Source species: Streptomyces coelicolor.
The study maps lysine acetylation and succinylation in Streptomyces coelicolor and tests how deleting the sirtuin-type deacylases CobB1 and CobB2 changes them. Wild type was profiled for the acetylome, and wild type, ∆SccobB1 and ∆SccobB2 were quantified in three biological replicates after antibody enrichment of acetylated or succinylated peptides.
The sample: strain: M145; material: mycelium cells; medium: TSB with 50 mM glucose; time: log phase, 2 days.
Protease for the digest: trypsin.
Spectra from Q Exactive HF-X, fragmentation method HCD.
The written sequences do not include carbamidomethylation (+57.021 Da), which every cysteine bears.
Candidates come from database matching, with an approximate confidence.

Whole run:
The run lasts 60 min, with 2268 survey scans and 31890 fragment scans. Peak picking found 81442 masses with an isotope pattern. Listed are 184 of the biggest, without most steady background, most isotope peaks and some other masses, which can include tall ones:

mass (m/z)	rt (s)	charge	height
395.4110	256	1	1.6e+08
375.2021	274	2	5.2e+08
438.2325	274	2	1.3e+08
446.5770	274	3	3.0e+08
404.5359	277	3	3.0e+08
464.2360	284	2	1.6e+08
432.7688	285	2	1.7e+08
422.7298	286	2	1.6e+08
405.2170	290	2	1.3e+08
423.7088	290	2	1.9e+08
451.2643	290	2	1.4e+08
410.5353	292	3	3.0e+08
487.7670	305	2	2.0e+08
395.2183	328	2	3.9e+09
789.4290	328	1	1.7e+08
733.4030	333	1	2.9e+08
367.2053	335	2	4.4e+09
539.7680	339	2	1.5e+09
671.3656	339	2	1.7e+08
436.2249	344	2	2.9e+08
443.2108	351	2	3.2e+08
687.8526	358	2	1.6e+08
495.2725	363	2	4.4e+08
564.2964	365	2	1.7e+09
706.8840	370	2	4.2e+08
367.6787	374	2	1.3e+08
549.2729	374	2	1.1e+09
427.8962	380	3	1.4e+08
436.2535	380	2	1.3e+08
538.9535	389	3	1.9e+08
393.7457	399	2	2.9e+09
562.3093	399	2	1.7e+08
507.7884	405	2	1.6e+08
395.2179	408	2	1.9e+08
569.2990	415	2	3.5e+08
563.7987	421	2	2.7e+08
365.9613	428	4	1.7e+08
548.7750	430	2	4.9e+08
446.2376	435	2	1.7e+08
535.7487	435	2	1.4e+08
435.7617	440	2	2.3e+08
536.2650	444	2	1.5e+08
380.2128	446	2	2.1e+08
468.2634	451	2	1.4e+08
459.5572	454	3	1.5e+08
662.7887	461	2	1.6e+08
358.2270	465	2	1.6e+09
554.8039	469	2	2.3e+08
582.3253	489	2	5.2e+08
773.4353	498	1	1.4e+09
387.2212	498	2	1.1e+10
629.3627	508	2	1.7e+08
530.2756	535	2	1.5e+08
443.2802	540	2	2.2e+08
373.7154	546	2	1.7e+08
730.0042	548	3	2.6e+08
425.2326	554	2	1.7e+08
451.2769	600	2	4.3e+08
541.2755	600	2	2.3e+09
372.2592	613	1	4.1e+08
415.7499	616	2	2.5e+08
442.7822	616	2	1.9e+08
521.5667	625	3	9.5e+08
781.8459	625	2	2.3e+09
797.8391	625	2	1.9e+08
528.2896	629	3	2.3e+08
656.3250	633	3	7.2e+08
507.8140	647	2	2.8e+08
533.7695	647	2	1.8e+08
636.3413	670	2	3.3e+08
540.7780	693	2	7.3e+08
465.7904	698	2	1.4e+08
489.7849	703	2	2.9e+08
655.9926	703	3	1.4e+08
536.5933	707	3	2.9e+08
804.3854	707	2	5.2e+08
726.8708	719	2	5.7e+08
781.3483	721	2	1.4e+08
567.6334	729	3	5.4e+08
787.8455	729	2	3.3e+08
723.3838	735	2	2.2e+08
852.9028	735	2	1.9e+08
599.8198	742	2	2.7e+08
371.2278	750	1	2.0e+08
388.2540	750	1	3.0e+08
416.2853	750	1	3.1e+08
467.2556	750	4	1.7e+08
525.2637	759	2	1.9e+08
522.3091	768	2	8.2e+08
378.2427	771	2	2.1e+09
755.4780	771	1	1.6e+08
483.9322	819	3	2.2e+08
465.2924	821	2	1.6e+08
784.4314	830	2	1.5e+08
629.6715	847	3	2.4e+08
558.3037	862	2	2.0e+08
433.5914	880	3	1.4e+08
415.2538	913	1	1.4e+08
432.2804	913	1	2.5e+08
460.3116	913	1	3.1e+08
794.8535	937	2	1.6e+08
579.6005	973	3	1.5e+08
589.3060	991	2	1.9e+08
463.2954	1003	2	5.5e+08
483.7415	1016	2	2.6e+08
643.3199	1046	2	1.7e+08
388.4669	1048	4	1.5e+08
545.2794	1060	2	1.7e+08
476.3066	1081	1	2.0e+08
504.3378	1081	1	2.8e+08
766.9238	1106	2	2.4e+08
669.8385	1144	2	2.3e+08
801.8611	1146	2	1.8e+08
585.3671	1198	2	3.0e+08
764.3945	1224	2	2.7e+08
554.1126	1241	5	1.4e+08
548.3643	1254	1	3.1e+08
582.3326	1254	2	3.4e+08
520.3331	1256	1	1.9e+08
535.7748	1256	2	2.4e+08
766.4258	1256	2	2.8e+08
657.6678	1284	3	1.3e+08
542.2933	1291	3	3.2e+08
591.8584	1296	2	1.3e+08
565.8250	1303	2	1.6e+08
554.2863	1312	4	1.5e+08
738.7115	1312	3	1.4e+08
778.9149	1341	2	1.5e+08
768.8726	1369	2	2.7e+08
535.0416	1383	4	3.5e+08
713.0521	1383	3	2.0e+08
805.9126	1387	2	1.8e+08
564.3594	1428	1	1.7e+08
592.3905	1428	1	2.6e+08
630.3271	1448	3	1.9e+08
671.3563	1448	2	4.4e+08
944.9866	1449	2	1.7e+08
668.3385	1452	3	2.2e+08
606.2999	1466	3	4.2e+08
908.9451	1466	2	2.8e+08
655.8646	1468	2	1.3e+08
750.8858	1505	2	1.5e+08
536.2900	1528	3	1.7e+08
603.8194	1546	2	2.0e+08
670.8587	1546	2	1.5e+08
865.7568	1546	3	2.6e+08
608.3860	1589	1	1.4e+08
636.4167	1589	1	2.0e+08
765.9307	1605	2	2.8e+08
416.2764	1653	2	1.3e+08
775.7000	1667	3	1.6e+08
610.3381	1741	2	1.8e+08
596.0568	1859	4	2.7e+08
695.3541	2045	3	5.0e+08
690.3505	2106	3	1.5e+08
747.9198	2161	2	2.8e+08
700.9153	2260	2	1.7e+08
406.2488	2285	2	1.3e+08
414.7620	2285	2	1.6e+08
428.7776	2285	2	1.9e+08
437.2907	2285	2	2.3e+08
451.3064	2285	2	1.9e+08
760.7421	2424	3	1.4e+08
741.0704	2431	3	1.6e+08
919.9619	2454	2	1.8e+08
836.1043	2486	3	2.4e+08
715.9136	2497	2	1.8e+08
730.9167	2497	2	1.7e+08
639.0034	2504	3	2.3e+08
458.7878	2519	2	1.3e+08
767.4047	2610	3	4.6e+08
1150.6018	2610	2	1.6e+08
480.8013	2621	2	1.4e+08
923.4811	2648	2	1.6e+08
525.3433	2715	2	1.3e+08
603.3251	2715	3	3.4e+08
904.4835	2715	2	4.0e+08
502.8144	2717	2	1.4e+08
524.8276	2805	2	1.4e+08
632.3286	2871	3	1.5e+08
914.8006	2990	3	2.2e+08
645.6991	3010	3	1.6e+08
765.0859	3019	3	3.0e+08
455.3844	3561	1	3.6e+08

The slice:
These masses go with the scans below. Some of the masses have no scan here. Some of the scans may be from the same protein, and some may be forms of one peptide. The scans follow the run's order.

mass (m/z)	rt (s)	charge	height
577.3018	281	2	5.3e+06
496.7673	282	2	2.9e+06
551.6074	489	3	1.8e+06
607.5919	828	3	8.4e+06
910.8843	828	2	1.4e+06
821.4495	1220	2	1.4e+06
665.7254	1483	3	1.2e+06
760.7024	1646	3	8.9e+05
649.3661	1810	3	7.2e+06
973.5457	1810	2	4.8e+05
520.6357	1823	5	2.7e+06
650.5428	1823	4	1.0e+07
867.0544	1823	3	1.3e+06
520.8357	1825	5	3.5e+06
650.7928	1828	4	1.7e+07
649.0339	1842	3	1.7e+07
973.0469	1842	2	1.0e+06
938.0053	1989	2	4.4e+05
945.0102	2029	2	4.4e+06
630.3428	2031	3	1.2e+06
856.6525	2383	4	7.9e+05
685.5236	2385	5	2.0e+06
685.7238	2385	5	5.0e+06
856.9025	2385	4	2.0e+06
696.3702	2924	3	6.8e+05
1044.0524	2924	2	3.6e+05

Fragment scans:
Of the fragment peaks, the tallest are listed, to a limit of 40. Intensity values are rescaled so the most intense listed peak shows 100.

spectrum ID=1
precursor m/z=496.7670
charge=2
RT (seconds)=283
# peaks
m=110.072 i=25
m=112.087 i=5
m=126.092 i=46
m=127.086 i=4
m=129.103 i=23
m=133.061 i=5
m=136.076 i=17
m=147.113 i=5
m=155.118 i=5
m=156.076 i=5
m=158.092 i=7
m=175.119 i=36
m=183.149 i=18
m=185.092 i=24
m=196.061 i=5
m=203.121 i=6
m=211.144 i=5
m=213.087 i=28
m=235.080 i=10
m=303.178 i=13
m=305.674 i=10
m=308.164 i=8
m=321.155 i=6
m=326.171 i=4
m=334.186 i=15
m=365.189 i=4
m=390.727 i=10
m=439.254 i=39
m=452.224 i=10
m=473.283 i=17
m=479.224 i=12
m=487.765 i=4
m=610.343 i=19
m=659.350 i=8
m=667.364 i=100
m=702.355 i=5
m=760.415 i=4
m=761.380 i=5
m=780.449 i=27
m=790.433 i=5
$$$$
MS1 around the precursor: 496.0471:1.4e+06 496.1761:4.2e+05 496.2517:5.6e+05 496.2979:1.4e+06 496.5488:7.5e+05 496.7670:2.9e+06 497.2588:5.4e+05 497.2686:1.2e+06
Identified fragments: 175.12 = y1 +R, 303.18 = y3 +GA, 473.28 = y4 +K[Acetyl], 610.34 = y5 +H, 305.67 = y5^2+, 667.36 = y6 +G, 334.19 = y6^2+, 780.45 = y7 +I, 390.73 = y7^2+, 439.25 = y8^2+ +P, 213.09 = b2 +DP, 326.17 = b3 +I, 158.09 = y1-17, 308.16 = b3-18, 365.19 = b7-18^2+, 185.09 = a2, 487.77 = p-18^2+, 183.15 = int(PI-28), 211.14 = int(PI), 110.07 = imm. H, 112.09 = imm. R-17, 126.09 = imm. K(ac)-17
Top candidate: DPIGHK[Acetyl]GAR, probability 0.99

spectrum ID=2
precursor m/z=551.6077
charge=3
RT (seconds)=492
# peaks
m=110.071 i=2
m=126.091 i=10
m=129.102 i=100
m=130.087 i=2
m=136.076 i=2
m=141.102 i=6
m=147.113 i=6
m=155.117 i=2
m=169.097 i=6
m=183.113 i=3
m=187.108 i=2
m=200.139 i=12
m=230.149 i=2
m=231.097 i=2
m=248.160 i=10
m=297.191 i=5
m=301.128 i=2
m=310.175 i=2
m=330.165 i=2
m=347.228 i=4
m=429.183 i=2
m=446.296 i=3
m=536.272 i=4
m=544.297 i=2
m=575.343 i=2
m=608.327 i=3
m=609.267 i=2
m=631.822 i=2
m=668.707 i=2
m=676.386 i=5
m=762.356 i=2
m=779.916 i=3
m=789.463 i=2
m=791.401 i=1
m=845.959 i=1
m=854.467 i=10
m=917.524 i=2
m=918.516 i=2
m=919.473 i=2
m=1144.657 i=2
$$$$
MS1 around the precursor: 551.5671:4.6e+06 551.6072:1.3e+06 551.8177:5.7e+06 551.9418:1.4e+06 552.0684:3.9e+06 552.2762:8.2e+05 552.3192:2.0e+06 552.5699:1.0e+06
Identified fragments: 147.11 = y1 +K, 310.18 = y2 +Y, 536.27 = y4 +PE, 301.13 = b2 +YH, 429.18 = b3 +Q, 762.36 = b5 +YK[Acetyl], 129.10 = y1-18, 130.09 = y1-17, 110.07 = imm. H, 126.09 = imm. K(ac)-17, 136.08 = imm. Y
Top candidate: YHQYK[Acetyl]INQPEYK, probability 0.90

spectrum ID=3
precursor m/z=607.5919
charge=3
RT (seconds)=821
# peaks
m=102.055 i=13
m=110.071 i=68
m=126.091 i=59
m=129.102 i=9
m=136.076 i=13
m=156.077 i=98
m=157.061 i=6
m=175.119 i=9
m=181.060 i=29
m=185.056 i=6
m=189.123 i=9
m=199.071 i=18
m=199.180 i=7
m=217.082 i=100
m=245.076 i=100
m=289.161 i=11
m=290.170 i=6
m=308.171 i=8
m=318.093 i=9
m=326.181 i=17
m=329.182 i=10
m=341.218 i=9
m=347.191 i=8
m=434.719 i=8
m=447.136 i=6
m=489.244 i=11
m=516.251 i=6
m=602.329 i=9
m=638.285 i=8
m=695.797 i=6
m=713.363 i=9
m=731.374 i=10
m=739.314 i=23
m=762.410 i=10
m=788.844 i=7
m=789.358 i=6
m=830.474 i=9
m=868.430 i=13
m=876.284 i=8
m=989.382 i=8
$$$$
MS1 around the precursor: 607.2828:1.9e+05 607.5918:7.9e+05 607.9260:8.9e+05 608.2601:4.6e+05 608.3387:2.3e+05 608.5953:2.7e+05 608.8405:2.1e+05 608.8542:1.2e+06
Identified fragments: 156.08 = y1 +H, 326.18 = y2 +K[Acetyl], 489.24 = y3 +Y, 602.33 = y4 +L, 731.37 = y5 +E, 868.43 = y6 +H, 434.72 = y6^2+, 516.25 = y7^2+ +Y, 638.29 = y9^2+ +DE, 695.80 = y10^2+ +D, 739.31 = y11^2+ +S, 788.84 = y12^2+ +V, 245.08 = b2 +DE, 308.17 = y2-18, 713.36 = y5-18, 217.08 = a2, 318.09 = int(SDD), 447.14 = int(SDDE), 102.06 = imm. E, 110.07 = imm. H, 126.09 = imm. K(ac)-17, 136.08 = imm. Y
Top candidate: DEVSDDEYHELYK[Acetyl]H, probability 0.99

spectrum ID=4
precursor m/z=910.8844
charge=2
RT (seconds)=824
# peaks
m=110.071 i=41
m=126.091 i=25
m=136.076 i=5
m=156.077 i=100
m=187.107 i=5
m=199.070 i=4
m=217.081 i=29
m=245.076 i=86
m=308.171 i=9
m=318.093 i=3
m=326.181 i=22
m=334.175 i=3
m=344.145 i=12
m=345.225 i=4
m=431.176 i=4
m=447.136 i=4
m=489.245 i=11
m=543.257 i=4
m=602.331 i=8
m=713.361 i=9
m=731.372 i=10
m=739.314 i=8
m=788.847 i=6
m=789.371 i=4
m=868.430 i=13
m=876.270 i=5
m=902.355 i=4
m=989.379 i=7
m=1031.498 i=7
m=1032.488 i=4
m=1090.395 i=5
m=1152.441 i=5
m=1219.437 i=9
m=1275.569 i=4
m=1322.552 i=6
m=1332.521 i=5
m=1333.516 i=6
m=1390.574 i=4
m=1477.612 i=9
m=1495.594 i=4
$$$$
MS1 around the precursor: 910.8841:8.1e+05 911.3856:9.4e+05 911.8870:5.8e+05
Same neutral mass as scan 3, at another charge and at about the same time. Shared peaks include that scan's y1, y2, y3, y4, y5, y6, y11^2+ and y12^2+.
Identified fragments: 156.08 = y1 +H, 326.18 = y2 +K[Acetyl], 489.25 = y3 +Y, 602.33 = y4 +L, 731.37 = y5 +E, 868.43 = y6 +H, 1031.50 = y7 +Y, 1275.57 = y9 +DE, 1477.61 = y11 +SD, 739.31 = y11^2+, 788.85 = y12^2+ +V, 245.08 = b2 +DE, 344.15 = b3 +V, 431.18 = b4 +S, 1090.40 = b9, 1219.44 = b10 +E, 1332.52 = b11 +L, 1495.59 = b12 +Y, 308.17 = y2-18, 713.36 = y5-18, 217.08 = a2, 187.11 = int(VS), 318.09 = int(SDD), 334.18 = int(YK[Acetyl]), 447.14 = int(SDDE), 543.26 = int(YHEL), 110.07 = imm. H, 126.09 = imm. K(ac)-17, 136.08 = imm. Y, 1333.52 = b11 isotope
Top candidate: DEVSDDEYHELYK[Acetyl]H, probability 0.99

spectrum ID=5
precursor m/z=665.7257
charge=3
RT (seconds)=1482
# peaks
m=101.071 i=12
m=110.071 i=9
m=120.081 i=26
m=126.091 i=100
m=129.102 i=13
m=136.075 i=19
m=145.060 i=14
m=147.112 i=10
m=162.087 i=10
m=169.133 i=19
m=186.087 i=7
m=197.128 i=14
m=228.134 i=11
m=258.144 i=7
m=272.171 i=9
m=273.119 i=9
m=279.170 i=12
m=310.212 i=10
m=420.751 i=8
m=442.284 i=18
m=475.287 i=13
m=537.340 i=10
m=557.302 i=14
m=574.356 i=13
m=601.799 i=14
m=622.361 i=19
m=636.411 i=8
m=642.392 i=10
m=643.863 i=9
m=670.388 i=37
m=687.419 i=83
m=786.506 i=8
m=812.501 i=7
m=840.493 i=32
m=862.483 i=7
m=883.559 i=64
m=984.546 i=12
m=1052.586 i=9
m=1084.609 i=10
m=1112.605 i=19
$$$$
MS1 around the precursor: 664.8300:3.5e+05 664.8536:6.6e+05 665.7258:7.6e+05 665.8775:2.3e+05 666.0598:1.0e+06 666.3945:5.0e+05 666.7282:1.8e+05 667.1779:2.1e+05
Identified fragments: 147.11 = y1 +K, 475.29 = y4 +QVT, 574.36 = y5 +V, 786.51 = y7 +VL, 883.56 = y8 +P, 442.28 = y8^2+, 557.30 = b5, 670.39 = b6 +L, 840.49 = b7 +K[Acetyl], 420.75 = b7^2+, 984.55 = b9 +SG, 1112.61 = b10 +Q, 129.10 = y1-18, 279.17 = y5-17^2+, 642.39 = a6, 812.50 = a7, 1084.61 = a10, 273.12 = int(SGQ), 310.21 = int(PVL), 537.34 = int(PVLVQ), 636.41 = int(PVLVQV), 101.07 = imm. Q, 126.09 = imm. K(ac)-17
Top candidate: RIESALK[Acetyl]SGQPVLVQVTK, probability 0.99

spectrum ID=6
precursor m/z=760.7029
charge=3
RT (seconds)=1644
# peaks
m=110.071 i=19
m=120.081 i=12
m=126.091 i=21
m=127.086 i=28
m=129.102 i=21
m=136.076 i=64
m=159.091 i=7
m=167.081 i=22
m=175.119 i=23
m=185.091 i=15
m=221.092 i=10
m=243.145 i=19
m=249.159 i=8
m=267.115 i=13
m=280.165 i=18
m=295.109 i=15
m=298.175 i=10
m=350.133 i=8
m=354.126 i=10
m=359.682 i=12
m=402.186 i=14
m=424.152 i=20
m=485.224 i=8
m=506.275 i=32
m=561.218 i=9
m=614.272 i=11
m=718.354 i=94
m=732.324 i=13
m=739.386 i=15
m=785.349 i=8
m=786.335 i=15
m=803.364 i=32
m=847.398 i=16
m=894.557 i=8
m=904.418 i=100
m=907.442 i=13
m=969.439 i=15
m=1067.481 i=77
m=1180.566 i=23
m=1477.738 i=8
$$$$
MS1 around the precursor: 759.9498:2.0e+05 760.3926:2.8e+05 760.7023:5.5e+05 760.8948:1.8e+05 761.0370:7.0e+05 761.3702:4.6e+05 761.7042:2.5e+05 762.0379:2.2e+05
Identified fragments: 175.12 = y1 +R, 506.28 = y4 +MTV, 718.35 = y6 +PD, 359.68 = y6^2+, 847.40 = y7 +E, 904.42 = y8 +G, 1067.48 = y9 +Y, 1180.57 = y10 +L, 1477.74 = y13 +PSL, 243.15 = b2 +AK[Carbamyl], 732.32 = b8, 803.36 = b9 +A, 402.19 = b9^2+, 785.35 = b9-18, 786.34 = b9-17, 969.44 = b11-18, 485.22 = b11-18^2+, 167.08 = int(PS-18), 185.09 = int(PS), 221.09 = int(YG), 280.17 = int(PSL-18), 298.18 = int(PSL), 350.13 = int(YGE), 136.08 = imm. Y
Top candidate: AK[Carbamyl]SGGSSNAPSLLYGEPDMTVR, probability 0.25 or [Carbamyl]-AKSGGSSNAPSLLYGEPDMTVR, probability 0.15
The doubt is over which residue is modified.

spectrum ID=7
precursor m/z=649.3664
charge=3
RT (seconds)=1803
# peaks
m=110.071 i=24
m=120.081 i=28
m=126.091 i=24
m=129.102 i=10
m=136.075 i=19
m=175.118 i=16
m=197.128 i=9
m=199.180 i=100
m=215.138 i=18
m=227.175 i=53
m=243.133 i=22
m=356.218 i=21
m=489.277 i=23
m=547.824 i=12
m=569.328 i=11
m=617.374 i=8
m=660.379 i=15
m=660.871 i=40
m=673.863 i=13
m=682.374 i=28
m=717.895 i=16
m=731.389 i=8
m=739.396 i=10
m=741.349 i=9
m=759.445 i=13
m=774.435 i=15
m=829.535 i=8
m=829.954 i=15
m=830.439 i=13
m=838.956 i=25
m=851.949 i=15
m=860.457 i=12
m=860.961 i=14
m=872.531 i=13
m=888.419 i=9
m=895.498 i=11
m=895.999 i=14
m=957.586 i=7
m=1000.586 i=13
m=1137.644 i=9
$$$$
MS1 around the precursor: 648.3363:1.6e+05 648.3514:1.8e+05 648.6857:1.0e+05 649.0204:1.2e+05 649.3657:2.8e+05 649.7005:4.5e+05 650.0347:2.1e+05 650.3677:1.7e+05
Identified fragments: 175.12 = y1 +R, 489.28 = y4 +SLN, 660.38 = y5 +K[Carbamyl], 759.45 = y6 +V, 872.53 = y7 +L, 1000.59 = y8 +Q, 1137.64 = y9 +H, 569.33 = y9^2+, 682.37 = y11^2+ +PE, 739.40 = y12^2+ +N, 860.46 = y14^2+ +EL, 227.18 = b2 +IL, 356.22 = b3 +E, 673.86 = y11-17^2+, 851.95 = y14-17^2+, 199.18 = a2, 215.14 = int(LE-28), 243.13 = int(LE), 110.07 = imm. H, 860.96 = y14^2+ isotope
Top candidate: ILELNPEHQLVK[Carbamyl]SLNR, probability 0.85

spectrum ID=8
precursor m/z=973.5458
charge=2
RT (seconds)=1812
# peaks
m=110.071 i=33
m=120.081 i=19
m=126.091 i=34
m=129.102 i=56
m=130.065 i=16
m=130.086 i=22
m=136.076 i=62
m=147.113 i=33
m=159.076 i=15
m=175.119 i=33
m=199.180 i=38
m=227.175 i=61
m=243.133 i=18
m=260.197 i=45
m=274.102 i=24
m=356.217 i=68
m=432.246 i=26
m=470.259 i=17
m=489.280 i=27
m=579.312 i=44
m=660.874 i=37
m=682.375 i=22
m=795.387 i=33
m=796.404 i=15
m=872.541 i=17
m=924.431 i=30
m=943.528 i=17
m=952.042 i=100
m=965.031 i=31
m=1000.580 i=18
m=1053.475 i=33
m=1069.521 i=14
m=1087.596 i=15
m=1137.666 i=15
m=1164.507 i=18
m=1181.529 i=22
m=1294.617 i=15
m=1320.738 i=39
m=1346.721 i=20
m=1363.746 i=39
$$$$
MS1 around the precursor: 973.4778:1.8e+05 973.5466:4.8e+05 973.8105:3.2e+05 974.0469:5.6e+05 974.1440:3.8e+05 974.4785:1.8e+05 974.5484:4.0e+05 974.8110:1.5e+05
Same neutral mass as scan 7, at another charge and at about the same time. Recurring here: that scan's b2, b3, y1, y4, y8 and y11^2+.
Identified fragments: 175.12 = y1 +R, 489.28 = y4 +SLN, 1000.58 = y8, 1363.75 = y11 +PEH, 682.38 = y11^2+, 227.18 = b2 +IL, 356.22 = b3 +E, 1346.72 = y11-17, 199.18 = a2, 965.03 = p-17^2+, 470.26 = int(LELN), 110.07 = imm. H
Top candidate: ILELNPEHQLVK[Carbamyl]SLNR, probability 0.70

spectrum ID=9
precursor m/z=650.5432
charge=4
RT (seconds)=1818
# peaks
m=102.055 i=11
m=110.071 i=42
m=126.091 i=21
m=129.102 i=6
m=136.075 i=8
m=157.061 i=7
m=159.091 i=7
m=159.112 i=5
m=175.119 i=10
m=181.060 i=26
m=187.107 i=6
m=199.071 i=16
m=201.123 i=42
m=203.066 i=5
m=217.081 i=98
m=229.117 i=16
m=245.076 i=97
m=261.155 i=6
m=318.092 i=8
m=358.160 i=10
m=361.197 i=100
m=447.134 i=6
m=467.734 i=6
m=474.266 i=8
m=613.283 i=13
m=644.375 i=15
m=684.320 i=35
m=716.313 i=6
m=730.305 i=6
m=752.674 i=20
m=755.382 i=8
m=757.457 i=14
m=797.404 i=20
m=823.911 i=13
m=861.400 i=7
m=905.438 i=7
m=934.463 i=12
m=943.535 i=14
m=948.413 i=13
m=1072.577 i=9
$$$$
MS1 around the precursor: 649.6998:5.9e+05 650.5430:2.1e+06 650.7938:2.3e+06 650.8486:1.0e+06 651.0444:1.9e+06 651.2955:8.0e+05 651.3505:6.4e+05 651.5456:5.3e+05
Relative to scan 3, the neutral mass is about 778.39 Da heavier. The peaks in common include that scan's b2. Shifted by that mass, divided by the ion's charge: scan 3's y1 to 934.46 (y7 here), y6^2+ to 823.91 (y12^2+ here), y7^2+ to 905.44 (y13^2+ here).
Identified fragments: 175.12 = y1 +R, 361.20 = y2 +W, 613.28 = y4 +HD, 684.32 = y5 +A, 797.40 = y6 +I, 934.46 = y7 +H, 467.73 = y7^2+, 755.38 = y11^2+, 823.91 = y12^2+ +H, 905.44 = y13^2+ +Y, 752.67 = y17^3+, 245.08 = b2 +DE, 217.08 = a2, 159.11 = int(VS-28), 187.11 = int(VS), 201.12 = int(EV-28), 203.07 = int(SD), 229.12 = int(EV), 318.09 = int(SDD), 447.13 = int(SDDE), 102.06 = imm. E, 110.07 = imm. H, 126.09 = imm. K(ac)-17, 136.08 = imm. Y, 159.09 = imm. W
Top candidate: DEVSDDEYHELYK[Acetyl]HIAHDWR, probability 0.99

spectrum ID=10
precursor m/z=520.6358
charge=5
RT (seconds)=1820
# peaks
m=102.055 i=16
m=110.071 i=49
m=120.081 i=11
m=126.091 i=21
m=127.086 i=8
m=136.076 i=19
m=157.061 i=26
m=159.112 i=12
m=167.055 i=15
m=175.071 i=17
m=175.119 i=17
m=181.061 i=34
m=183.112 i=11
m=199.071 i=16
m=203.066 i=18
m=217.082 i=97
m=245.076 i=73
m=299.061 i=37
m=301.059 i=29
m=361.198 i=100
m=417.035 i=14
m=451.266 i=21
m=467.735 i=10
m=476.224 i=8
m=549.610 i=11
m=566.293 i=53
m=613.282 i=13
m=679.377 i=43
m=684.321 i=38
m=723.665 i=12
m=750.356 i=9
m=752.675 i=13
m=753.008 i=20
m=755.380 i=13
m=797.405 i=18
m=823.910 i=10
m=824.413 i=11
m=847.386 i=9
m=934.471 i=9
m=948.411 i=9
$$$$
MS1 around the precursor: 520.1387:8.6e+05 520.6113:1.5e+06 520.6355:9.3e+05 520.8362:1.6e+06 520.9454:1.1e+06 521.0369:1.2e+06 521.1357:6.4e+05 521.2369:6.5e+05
The same neutral mass as scan 9, in a different charge state and at about the same time. The peaks in common include that scan's y4, y5, y6, y7, y7^2+, y11^2+, y12^2+ and y17^3+.
Identified fragments: 175.12 = y1 +R, 361.20 = y2 +W, 476.22 = y3 +D, 613.28 = y4 +H, 684.32 = y5 +A, 797.41 = y6 +I, 934.47 = y7 +H, 467.74 = y7^2+, 755.38 = y11^2+, 823.91 = y12^2+ +H, 549.61 = y12^3+, 723.67 = y16^3+, 752.68 = y17^3+ +S, 245.08 = b2 +DE, 217.08 = a2, 175.07 = int(SD-28), 203.07 = int(SD), 102.06 = imm. E, 110.07 = imm. H, 126.09 = imm. K(ac)-17, 136.08 = imm. Y, 753.01 = y17^3+ isotope, 824.41 = y12^2+ isotope
Top candidate: DEVSDDEYHELYK[Acetyl]HIAHDWR, probability 0.99

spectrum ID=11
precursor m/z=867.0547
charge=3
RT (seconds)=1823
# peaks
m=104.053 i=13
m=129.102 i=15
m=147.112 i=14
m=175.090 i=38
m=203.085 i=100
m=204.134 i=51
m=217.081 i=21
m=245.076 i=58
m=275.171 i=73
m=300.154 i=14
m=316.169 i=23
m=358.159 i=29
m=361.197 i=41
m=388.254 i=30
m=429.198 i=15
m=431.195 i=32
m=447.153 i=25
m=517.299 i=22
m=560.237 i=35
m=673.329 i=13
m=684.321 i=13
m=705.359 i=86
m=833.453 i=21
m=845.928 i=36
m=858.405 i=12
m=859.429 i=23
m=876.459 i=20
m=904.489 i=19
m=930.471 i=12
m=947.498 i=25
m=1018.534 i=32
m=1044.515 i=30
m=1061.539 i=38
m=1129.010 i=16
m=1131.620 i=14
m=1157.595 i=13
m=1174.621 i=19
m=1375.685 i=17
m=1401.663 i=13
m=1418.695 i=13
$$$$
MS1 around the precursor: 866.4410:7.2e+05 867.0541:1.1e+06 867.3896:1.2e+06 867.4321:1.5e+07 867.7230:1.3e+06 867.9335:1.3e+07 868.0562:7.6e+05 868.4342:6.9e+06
Same neutral mass as scan 10, at another charge and at about the same time. The peaks in common include that scan's b2, y2 and y5.
Identified fragments: 361.20 = y2 +WR, 684.32 = y5 +AHD, 245.08 = b2 +DE, 217.08 = a2
Top candidate: DEVSDDEYHELYK[Acetyl]HIAHDWR, probability 0.60

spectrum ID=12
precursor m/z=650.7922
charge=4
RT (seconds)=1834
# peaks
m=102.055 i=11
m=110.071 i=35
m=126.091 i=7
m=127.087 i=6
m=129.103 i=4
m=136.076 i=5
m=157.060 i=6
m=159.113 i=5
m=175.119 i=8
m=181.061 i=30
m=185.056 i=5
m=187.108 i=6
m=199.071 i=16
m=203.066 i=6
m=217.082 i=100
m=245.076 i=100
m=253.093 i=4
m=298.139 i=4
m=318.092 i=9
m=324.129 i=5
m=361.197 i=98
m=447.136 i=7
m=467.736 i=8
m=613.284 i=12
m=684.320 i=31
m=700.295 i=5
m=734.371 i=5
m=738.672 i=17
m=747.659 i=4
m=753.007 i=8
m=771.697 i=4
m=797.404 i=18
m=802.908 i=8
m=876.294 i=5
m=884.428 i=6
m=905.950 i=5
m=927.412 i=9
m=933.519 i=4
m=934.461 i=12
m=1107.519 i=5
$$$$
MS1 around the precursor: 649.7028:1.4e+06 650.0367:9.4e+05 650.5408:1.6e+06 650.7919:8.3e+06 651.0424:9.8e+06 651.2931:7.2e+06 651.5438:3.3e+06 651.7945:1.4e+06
Identified fragments: none made
Top candidate: no peptide assigned

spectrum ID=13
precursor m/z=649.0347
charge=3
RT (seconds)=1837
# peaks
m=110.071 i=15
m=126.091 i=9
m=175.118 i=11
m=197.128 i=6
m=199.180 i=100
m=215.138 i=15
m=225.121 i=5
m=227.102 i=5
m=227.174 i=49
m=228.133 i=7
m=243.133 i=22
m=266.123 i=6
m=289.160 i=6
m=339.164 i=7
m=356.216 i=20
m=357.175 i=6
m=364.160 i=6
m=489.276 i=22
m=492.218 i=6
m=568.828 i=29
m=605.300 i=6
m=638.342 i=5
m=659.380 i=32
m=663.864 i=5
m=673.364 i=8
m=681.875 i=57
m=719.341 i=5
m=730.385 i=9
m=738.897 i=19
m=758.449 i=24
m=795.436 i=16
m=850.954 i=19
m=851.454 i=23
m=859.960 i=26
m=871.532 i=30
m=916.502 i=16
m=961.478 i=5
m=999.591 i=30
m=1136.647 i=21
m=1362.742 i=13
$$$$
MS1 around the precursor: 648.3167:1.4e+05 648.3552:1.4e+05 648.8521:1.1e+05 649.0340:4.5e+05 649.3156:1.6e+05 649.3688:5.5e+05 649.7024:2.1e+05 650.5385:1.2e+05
Relative to scan 7, this peptide measures about 1.00 Da lighter. The peaks in common include scan 7's b2, b3, y1 and y4. Shifted by that mass: scan 7's y5 to 659.38, y6 to 758.45, y7 to 871.53, y8 to 999.59, y9 to 1136.65.
Identified fragments: 175.12 = y1 +R, 289.16 = y2 +N, 489.28 = y4 +SL, 659.38 = y5 +K[Acetyl], 758.45 = y6 +V, 871.53 = y7 +L, 999.59 = y8 +Q, 1136.65 = y9 +H, 568.83 = y9^2+, 1362.74 = y11 +PE, 681.88 = y11^2+, 738.90 = y12^2+ +N, 795.44 = y13^2+ +L, 859.96 = y14^2+ +E, 916.50 = y15^2+ +L, 227.17 = b2 +IL, 356.22 = b3 +E, 673.36 = y11-17^2+, 730.39 = y12-17^2+, 850.95 = y14-18^2+, 199.18 = a2, 215.14 = int(LE-28), 225.12 = int(LE-18), 227.10 = int(PE), 228.13 = int(LN), 243.13 = int(LE), 266.12 = int(HQ), 339.16 = int(ELN-18), 357.18 = int(ELN), 364.16 = int(PEH), 492.22 = int(PEHQ), 605.30 = int(PEHQL), 110.07 = imm. H, 126.09 = imm. K(ac)-17, 851.45 = y14-18^2+ isotope
Top candidate: ILELNPEHQLVK[Acetyl]SLNR, probability 0.99

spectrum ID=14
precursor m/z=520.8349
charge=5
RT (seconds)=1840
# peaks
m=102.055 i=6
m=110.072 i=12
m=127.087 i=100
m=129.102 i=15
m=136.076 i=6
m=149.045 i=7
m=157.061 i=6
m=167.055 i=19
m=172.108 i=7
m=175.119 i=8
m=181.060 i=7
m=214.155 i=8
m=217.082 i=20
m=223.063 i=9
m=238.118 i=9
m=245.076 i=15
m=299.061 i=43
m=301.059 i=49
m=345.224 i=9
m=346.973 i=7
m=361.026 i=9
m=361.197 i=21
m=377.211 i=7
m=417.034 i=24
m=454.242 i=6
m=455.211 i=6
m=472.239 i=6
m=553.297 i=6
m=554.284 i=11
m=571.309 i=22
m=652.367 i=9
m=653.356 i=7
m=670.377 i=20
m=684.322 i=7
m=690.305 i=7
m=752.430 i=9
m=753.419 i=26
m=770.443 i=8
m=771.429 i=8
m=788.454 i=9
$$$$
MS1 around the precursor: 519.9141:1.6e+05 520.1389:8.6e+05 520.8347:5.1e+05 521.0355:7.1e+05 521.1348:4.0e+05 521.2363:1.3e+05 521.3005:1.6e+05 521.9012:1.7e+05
Identified fragments: 175.12 = y1 +R, 361.20 = y2 +W, 684.32 = y5 +AHD, 245.08 = b2 +DE, 217.08 = a2, 102.06 = imm. E, 110.07 = imm. H, 136.08 = imm. Y
Top candidate: DEVSDDEYHELYK[Carbamyl]HIAHDWR, probability 0.30

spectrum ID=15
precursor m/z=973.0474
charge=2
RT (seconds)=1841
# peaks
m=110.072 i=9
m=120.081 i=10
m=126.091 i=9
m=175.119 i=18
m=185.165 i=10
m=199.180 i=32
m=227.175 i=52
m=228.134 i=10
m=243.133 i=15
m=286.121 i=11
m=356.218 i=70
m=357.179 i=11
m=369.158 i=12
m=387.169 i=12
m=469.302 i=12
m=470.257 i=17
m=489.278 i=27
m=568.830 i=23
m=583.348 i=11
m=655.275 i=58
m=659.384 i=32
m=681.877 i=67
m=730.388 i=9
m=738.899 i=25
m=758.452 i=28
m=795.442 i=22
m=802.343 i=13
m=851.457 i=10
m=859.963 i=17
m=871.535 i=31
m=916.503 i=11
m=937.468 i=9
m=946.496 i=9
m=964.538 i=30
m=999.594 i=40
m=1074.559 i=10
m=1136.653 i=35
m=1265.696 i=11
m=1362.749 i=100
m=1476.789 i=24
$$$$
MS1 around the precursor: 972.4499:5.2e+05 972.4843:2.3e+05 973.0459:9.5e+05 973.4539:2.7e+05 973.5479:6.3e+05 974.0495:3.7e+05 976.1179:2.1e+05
Same neutral mass as scan 13, at another charge and at about the same time. Shared peaks include that scan's y9, y9^2+, y11, y11^2+, y12^2+, y13^2+, y14^2+ and y15^2+.
Identified fragments: 175.12 = y1 +R, 489.28 = y4 +SLN, 659.38 = y5 +K[Acetyl], 758.45 = y6 +V, 871.54 = y7 +L, 999.59 = y8 +Q, 1136.65 = y9 +H, 568.83 = y9^2+, 1265.70 = y10 +E, 1362.75 = y11 +P, 681.88 = y11^2+, 1476.79 = y12 +N, 738.90 = y12^2+, 795.44 = y13^2+ +L, 859.96 = y14^2+ +E, 916.50 = y15^2+ +L, 227.18 = b2 +IL, 356.22 = b3 +E, 469.30 = b4 +L, 583.35 = b5 +N, 946.50 = b8 +PEH, 1074.56 = b9 +Q, 730.39 = y12-17^2+, 851.46 = y14-17^2+, 199.18 = a2, 964.54 = p-17^2+, 228.13 = int(LN), 243.13 = int(LE), 357.18 = int(ELN), 470.26 = int(LELN), 110.07 = imm. H, 126.09 = imm. K(ac)-17
Top candidate: ILELNPEHQLVK[Acetyl]SLNR, probability 0.99

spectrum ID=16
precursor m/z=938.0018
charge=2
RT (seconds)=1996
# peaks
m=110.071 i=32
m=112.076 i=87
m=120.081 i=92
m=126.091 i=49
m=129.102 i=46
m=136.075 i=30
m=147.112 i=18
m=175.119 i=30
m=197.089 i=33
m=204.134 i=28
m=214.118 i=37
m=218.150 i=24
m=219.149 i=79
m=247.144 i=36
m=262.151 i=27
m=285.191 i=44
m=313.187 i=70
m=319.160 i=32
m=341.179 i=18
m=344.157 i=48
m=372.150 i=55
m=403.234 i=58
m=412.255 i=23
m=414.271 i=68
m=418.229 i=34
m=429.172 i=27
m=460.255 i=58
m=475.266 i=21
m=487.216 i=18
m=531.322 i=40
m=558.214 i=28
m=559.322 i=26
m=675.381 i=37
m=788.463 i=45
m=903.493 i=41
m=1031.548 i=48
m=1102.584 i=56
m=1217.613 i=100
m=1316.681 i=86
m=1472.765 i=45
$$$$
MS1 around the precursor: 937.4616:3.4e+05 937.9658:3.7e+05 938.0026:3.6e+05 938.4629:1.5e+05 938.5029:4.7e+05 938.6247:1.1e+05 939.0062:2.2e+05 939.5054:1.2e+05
Identified fragments: 175.12 = y1 +R, 262.15 = y2 +S, 475.27 = y4 +NV, 675.38 = y6 +SL, 788.46 = y7 +L, 903.49 = y8 +D, 1031.55 = y9 +Q, 1102.58 = y10 +A, 1217.61 = y11 +D, 1316.68 = y12 +V, 1472.77 = y14 +GV, 247.14 = b2 +FV, 403.23 = b3 +K[Formyl], 460.26 = b4 +G, 559.32 = b5 +V, 219.15 = a2, 214.12 = int(K[Formyl]G), 313.19 = int(VK[Formyl]G), 412.26 = int(VK[Formyl]GV), 120.08 = imm. F
Top candidate: FVK[Formyl]GVVDAQDLSLNVSR, probability 0.90

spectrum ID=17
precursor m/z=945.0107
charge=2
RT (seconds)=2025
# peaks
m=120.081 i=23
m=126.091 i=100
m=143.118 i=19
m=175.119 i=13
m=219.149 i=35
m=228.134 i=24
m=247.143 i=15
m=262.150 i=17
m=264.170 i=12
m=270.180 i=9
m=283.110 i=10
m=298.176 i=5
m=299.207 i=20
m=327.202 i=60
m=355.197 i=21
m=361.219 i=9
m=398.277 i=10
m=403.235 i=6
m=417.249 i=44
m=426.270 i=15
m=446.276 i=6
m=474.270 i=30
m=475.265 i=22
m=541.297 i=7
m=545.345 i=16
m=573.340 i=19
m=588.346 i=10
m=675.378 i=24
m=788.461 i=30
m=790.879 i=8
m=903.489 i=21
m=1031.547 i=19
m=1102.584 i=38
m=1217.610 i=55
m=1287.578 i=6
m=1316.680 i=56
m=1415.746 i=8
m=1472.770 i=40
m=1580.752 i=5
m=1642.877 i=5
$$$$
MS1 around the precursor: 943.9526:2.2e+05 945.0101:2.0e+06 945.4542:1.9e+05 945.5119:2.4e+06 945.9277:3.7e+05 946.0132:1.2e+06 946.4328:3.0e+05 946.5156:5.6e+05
Relative to scan 16, the neutral mass is about 14.02 Da heavier. Shared peaks include that scan's y6, y7, y8, y9, y10, y11, y12 and y14. Shifted by that mass: scan 16's b3 to 417.25, b4 to 474.27, b5 to 573.34.
Identified fragments: 175.12 = y1 +R, 262.15 = y2 +S, 361.22 = y3 +V, 475.27 = y4 +N, 588.35 = y5 +L, 675.38 = y6 +S, 788.46 = y7 +L, 903.49 = y8 +D, 1031.55 = y9 +Q, 1102.58 = y10 +A, 1217.61 = y11 +D, 1316.68 = y12 +V, 1415.75 = y13 +V, 1472.77 = y14 +G, 1642.88 = y15 +K[Acetyl], 247.14 = b2 +FV, 417.25 = b3 +K[Acetyl], 474.27 = b4 +G, 573.34 = b5 +V, 219.15 = a2, 446.28 = a4, 545.35 = a5, 228.13 = int(K[Acetyl]G), 270.18 = int(VK[Acetyl]), 327.20 = int(VK[Acetyl]G), 426.27 = int(VK[Acetyl]GV), 120.08 = imm. F, 126.09 = imm. K(ac)-17, 143.12 = imm. K(ac)
Top candidate: FVK[Acetyl]GVVDAQDLSLNVSR, probability 0.99

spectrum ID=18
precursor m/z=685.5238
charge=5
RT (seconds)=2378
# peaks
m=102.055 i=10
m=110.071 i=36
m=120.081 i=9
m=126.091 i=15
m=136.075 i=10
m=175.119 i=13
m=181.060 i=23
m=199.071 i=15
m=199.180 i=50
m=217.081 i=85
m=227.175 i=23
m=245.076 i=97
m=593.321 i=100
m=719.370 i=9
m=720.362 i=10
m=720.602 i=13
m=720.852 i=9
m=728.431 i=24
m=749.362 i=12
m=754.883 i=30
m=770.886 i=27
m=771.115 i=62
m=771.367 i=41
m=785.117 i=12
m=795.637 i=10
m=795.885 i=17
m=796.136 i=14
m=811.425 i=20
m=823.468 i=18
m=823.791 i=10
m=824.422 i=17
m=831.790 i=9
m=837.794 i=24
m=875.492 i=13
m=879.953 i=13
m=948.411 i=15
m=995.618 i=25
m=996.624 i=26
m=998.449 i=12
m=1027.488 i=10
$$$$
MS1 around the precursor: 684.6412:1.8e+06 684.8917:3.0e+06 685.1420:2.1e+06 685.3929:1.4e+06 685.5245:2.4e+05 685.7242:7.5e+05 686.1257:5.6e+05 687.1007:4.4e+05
Relative to scan 9, the neutral mass is about 824.44 Da heavier. The peaks in common include scan 9's b2 and y1. Shifted by that mass, divided by the ion's charge: scan 9's y7^2+ to 879.95 (y14^2+ here), y17^3+ to 1027.49 (y24^3+ here).
Identified fragments: 175.12 = y1 +R, 728.43 = y6, 593.32 = y9^2+ +WRD, 719.37 = y11^2+ +HD, 754.88 = y12^2+ +A, 811.43 = y13^2+ +I, 879.95 = y14^2+ +H, 824.42 = y19^3+, 1027.49 = y24^3+, 245.08 = b2 +DE, 217.08 = a2, 102.06 = imm. E, 110.07 = imm. H, 126.09 = imm. K(ac)-17, 136.08 = imm. Y
Top candidate: DEVSDDEYHELYK[Acetyl]HIAHDWRDPLETIR, probability 0.90

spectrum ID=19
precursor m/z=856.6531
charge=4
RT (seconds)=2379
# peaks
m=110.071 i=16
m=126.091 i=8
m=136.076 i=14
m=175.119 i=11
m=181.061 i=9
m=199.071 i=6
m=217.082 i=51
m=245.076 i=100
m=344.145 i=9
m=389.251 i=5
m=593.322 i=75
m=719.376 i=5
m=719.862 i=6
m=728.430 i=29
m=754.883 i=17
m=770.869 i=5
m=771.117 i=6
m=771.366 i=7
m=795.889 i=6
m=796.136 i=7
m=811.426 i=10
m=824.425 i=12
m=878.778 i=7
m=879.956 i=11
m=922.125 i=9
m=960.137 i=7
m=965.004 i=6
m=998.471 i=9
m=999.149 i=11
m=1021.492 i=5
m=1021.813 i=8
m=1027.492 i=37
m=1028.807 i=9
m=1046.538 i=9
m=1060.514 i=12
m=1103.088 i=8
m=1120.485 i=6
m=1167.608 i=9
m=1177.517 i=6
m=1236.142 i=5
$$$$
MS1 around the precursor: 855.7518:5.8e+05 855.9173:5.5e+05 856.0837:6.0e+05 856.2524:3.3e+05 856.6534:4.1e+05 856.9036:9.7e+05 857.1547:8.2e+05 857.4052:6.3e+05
Same neutral mass as scan 18, at another charge and at about the same time. Shared peaks include that scan's y1, y6, y9^2+, y12^2+, y13^2+, y14^2+, y19^3+ and y24^3+.
Identified fragments: 175.12 = y1 +R, 389.25 = y3 +TI, 728.43 = y6 +PLE, 593.32 = y9^2+ +WRD, 754.88 = y12^2+ +AHD, 811.43 = y13^2+ +I, 879.96 = y14^2+ +H, 965.00 = y15^2+ +K[Acetyl], 1046.54 = y16^2+ +Y, 1103.09 = y17^2+ +L, 1167.61 = y18^2+ +E, 1236.14 = y19^2+ +H, 824.43 = y19^3+, 878.78 = y20^3+ +Y, 960.14 = y22^3+ +DE, 998.47 = y23^3+ +D, 1027.49 = y24^3+ +S, 770.87 = y24^4+, 1060.51 = y25^3+ +V, 245.08 = b2 +DE, 344.15 = b3 +V, 217.08 = a2, 110.07 = imm. H, 126.09 = imm. K(ac)-17, 136.08 = imm. Y, 771.12 = y24^4+ isotope, 771.37 = y24^4+ 2nd isotope
Top candidate: DEVSDDEYHELYK[Acetyl]HIAHDWRDPLETIR, probability 0.99

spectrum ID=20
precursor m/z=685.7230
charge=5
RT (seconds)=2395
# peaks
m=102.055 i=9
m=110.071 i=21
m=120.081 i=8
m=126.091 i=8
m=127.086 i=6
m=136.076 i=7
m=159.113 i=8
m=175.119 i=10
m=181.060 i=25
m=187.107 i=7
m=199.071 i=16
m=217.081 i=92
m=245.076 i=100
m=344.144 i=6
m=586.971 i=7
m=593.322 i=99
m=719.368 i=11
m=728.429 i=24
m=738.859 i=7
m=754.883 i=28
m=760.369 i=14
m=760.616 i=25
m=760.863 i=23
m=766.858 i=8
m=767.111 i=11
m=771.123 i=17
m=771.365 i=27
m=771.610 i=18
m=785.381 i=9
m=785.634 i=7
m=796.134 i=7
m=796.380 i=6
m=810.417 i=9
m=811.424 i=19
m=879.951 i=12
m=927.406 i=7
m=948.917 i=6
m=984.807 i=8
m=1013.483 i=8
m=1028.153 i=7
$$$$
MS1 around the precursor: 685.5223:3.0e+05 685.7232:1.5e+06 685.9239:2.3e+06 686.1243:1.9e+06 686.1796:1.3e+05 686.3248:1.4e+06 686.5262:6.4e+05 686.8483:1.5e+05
Identified fragments: 175.12 = y1 +R, 728.43 = y6, 593.32 = y9^2+ +WRD, 719.37 = y11^2+ +HD, 754.88 = y12^2+ +A, 811.42 = y13^2+ +I, 879.95 = y14^2+ +H, 586.97 = y14^3+, 245.08 = b2 +DE, 344.14 = b3 +V, 217.08 = a2, 159.11 = int(VS-28), 187.11 = int(VS), 102.06 = imm. E, 110.07 = imm. H, 136.08 = imm. Y
Top candidate: DEVSDDEYHELYK[Carbamyl]HIAHDWRDPLETIR, probability 0.30

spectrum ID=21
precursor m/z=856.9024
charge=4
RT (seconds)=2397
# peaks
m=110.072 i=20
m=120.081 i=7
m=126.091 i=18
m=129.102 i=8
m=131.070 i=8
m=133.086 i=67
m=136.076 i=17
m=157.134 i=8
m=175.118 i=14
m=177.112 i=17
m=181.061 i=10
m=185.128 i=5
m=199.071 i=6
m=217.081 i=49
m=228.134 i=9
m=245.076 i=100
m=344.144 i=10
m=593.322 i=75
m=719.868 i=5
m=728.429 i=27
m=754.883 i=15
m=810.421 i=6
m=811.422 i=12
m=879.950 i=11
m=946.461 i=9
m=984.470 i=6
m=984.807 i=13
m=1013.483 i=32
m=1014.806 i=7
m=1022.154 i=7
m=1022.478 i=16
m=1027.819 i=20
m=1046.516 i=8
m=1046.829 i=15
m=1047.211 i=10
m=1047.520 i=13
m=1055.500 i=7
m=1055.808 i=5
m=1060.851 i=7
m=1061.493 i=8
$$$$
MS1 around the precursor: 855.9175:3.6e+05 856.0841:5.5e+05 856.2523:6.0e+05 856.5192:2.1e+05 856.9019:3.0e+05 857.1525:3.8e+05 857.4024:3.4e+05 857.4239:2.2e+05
Identified fragments: none made
Top candidate: no reliable match

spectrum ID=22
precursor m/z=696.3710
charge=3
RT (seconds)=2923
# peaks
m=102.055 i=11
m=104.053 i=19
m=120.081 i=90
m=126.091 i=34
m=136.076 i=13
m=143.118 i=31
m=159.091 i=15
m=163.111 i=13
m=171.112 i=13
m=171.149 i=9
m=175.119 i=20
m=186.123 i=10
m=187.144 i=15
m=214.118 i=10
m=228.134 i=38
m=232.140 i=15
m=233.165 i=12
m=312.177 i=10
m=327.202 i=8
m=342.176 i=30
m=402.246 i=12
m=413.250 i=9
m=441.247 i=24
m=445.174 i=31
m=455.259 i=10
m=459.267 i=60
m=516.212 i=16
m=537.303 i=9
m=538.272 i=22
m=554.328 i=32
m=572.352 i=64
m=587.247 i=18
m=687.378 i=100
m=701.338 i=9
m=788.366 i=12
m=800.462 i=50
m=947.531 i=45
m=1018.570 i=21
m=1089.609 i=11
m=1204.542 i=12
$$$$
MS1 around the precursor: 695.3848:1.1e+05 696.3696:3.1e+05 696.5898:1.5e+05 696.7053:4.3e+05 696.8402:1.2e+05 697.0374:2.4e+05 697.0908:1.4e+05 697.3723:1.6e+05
Identified fragments: 175.12 = y1 +R, 232.14 = y2 +G, 402.25 = y3 +K[Acetyl], 459.27 = y4 +G, 572.35 = y5 +I, 687.38 = y6 +D, 800.46 = y7 +I, 947.53 = y8 +F, 1018.57 = y9 +A, 1089.61 = y10 +A, 228.13 = b2 +VQ, 342.18 = b3 +N, 441.25 = b4 +V, 554.33 = b5 +L, 537.30 = b5-17, 413.25 = a4, 171.11 = int(IG), 186.12 = int(NV-28), 214.12 = int(NV), 327.20 = int(NVL), 445.17 = int(PSME), 455.26 = int(QNVL), 516.21 = int(PSMEA), 587.25 = int(PSMEAA), 102.06 = imm. E, 104.05 = imm. M, 120.08 = imm. F, 126.09 = imm. K(ac)-17, 143.12 = imm. K(ac)
Top candidate: VQNVLPSMEAAFIDIGK[Acetyl]GR, probability 0.99

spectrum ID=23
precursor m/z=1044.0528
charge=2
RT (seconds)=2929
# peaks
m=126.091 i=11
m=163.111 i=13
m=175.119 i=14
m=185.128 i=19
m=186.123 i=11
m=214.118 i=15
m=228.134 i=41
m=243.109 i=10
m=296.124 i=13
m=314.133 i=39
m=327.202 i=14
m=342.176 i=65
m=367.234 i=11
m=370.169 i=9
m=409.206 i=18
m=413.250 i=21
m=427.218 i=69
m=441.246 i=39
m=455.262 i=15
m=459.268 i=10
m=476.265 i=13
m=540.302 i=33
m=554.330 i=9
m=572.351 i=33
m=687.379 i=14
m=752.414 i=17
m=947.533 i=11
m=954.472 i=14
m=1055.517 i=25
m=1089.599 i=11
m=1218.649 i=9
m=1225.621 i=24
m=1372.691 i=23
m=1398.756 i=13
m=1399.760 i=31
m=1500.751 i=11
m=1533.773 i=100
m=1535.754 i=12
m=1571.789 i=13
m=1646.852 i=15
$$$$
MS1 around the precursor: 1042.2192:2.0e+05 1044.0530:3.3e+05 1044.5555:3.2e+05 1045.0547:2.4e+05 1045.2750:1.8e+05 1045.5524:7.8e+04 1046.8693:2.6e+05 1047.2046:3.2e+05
Same neutral mass as scan 22, in a different charge state and at about the same time. Recurring here: scan 22's b4, b5, y1, y4, y5, y6, y8 and y10.
Identified fragments: 175.12 = y1 +R, 459.27 = y4 +GK[Acetyl]G, 572.35 = y5 +I, 687.38 = y6 +D, 947.53 = y8 +FI, 1089.60 = y10 +AA, 1218.65 = y11 +E, 1533.77 = y14 +PSM, 1646.85 = y15 +L, 228.13 = b2 +VQ, 342.18 = b3 +N, 441.25 = b4 +V, 554.33 = b5 +L, 413.25 = a4, 186.12 = int(NV-28), 214.12 = int(NV), 243.11 = int(QN), 327.20 = int(NVL), 455.26 = int(QNVL), 126.09 = imm. K(ac)-17
Top candidate: VQNVLPSMEAAFIDIGK[Acetyl]GR, probability 0.99

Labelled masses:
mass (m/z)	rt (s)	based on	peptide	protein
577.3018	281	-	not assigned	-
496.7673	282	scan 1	DPIGHK[Acetyl]GAR	Ribonuclease E (Q9L1H8)
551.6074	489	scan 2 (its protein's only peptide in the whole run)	YHQYK[Acetyl]INQPEYK	Secreted protein (Q9RDB4) (rests on one peptide)
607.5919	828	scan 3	DEVSDDEYHELYK[Acetyl]H	htpG
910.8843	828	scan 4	DEVSDDEYHELYK[Acetyl]H	htpG
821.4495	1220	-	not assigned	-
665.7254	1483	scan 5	RIESALK[Acetyl]SGQPVLVQVTK	Ribonuclease E (Q9L1H8)
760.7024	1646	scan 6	AK[Carbamyl]SGGSSNAPSLLYGEPDMTVR (only a guess)	Ribonuclease E (Q9L1H8), if the peptide is right
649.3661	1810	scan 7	ILELNPEHQLVK[Carbamyl]SLNR	htpG
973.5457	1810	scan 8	ILELNPEHQLVK[Carbamyl]SLNR (uncertain)	htpG, if the peptide is right
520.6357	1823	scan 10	DEVSDDEYHELYK[Acetyl]HIAHDWR	htpG
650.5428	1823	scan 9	DEVSDDEYHELYK[Acetyl]HIAHDWR	htpG
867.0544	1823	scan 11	DEVSDDEYHELYK[Acetyl]HIAHDWR (uncertain)	htpG, if the peptide is right
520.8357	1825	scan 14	DEVSDDEYHELYK[Carbamyl]HIAHDWR (only a guess)	htpG, if the peptide is right
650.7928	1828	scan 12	not assigned	-
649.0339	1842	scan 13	ILELNPEHQLVK[Acetyl]SLNR	htpG
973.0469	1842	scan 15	ILELNPEHQLVK[Acetyl]SLNR	htpG
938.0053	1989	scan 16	FVK[Formyl]GVVDAQDLSLNVSR	htpG
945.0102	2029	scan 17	FVK[Acetyl]GVVDAQDLSLNVSR	htpG
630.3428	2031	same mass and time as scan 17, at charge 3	FVK[Acetyl]GVVDAQDLSLNVSR	htpG
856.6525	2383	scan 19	DEVSDDEYHELYK[Acetyl]HIAHDWRDPLETIR	htpG
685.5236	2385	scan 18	DEVSDDEYHELYK[Acetyl]HIAHDWRDPLETIR	htpG
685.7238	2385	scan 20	DEVSDDEYHELYK[Carbamyl]HIAHDWRDPLETIR (only a guess)	htpG, if the peptide is right
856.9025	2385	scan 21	not assigned	-
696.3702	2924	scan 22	VQNVLPSMEAAFIDIGK[Acetyl]GR	Ribonuclease E (Q9L1H8)
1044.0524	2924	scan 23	VQNVLPSMEAAFIDIGK[Acetyl]GR	Ribonuclease E (Q9L1H8)

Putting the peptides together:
- Scans 1, 5, 22 and 23: 3 peptides of Ribonuclease E (SCO2599, Q9L1H8). These scans cover residues 608-626 and 648-674 of its 1340 residues. Scan 6 may belong here too.
- Scans 3, 4, 7, 9, 10, 13, 15, 16, 17, 18 and 19: 5 peptides of Chaperone protein HtpG (htpG, P58481). These scans cover residues 248-274, 329-345 and 575-590 of its 638 residues. Scans 8, 11, 14 and 20 may belong here too.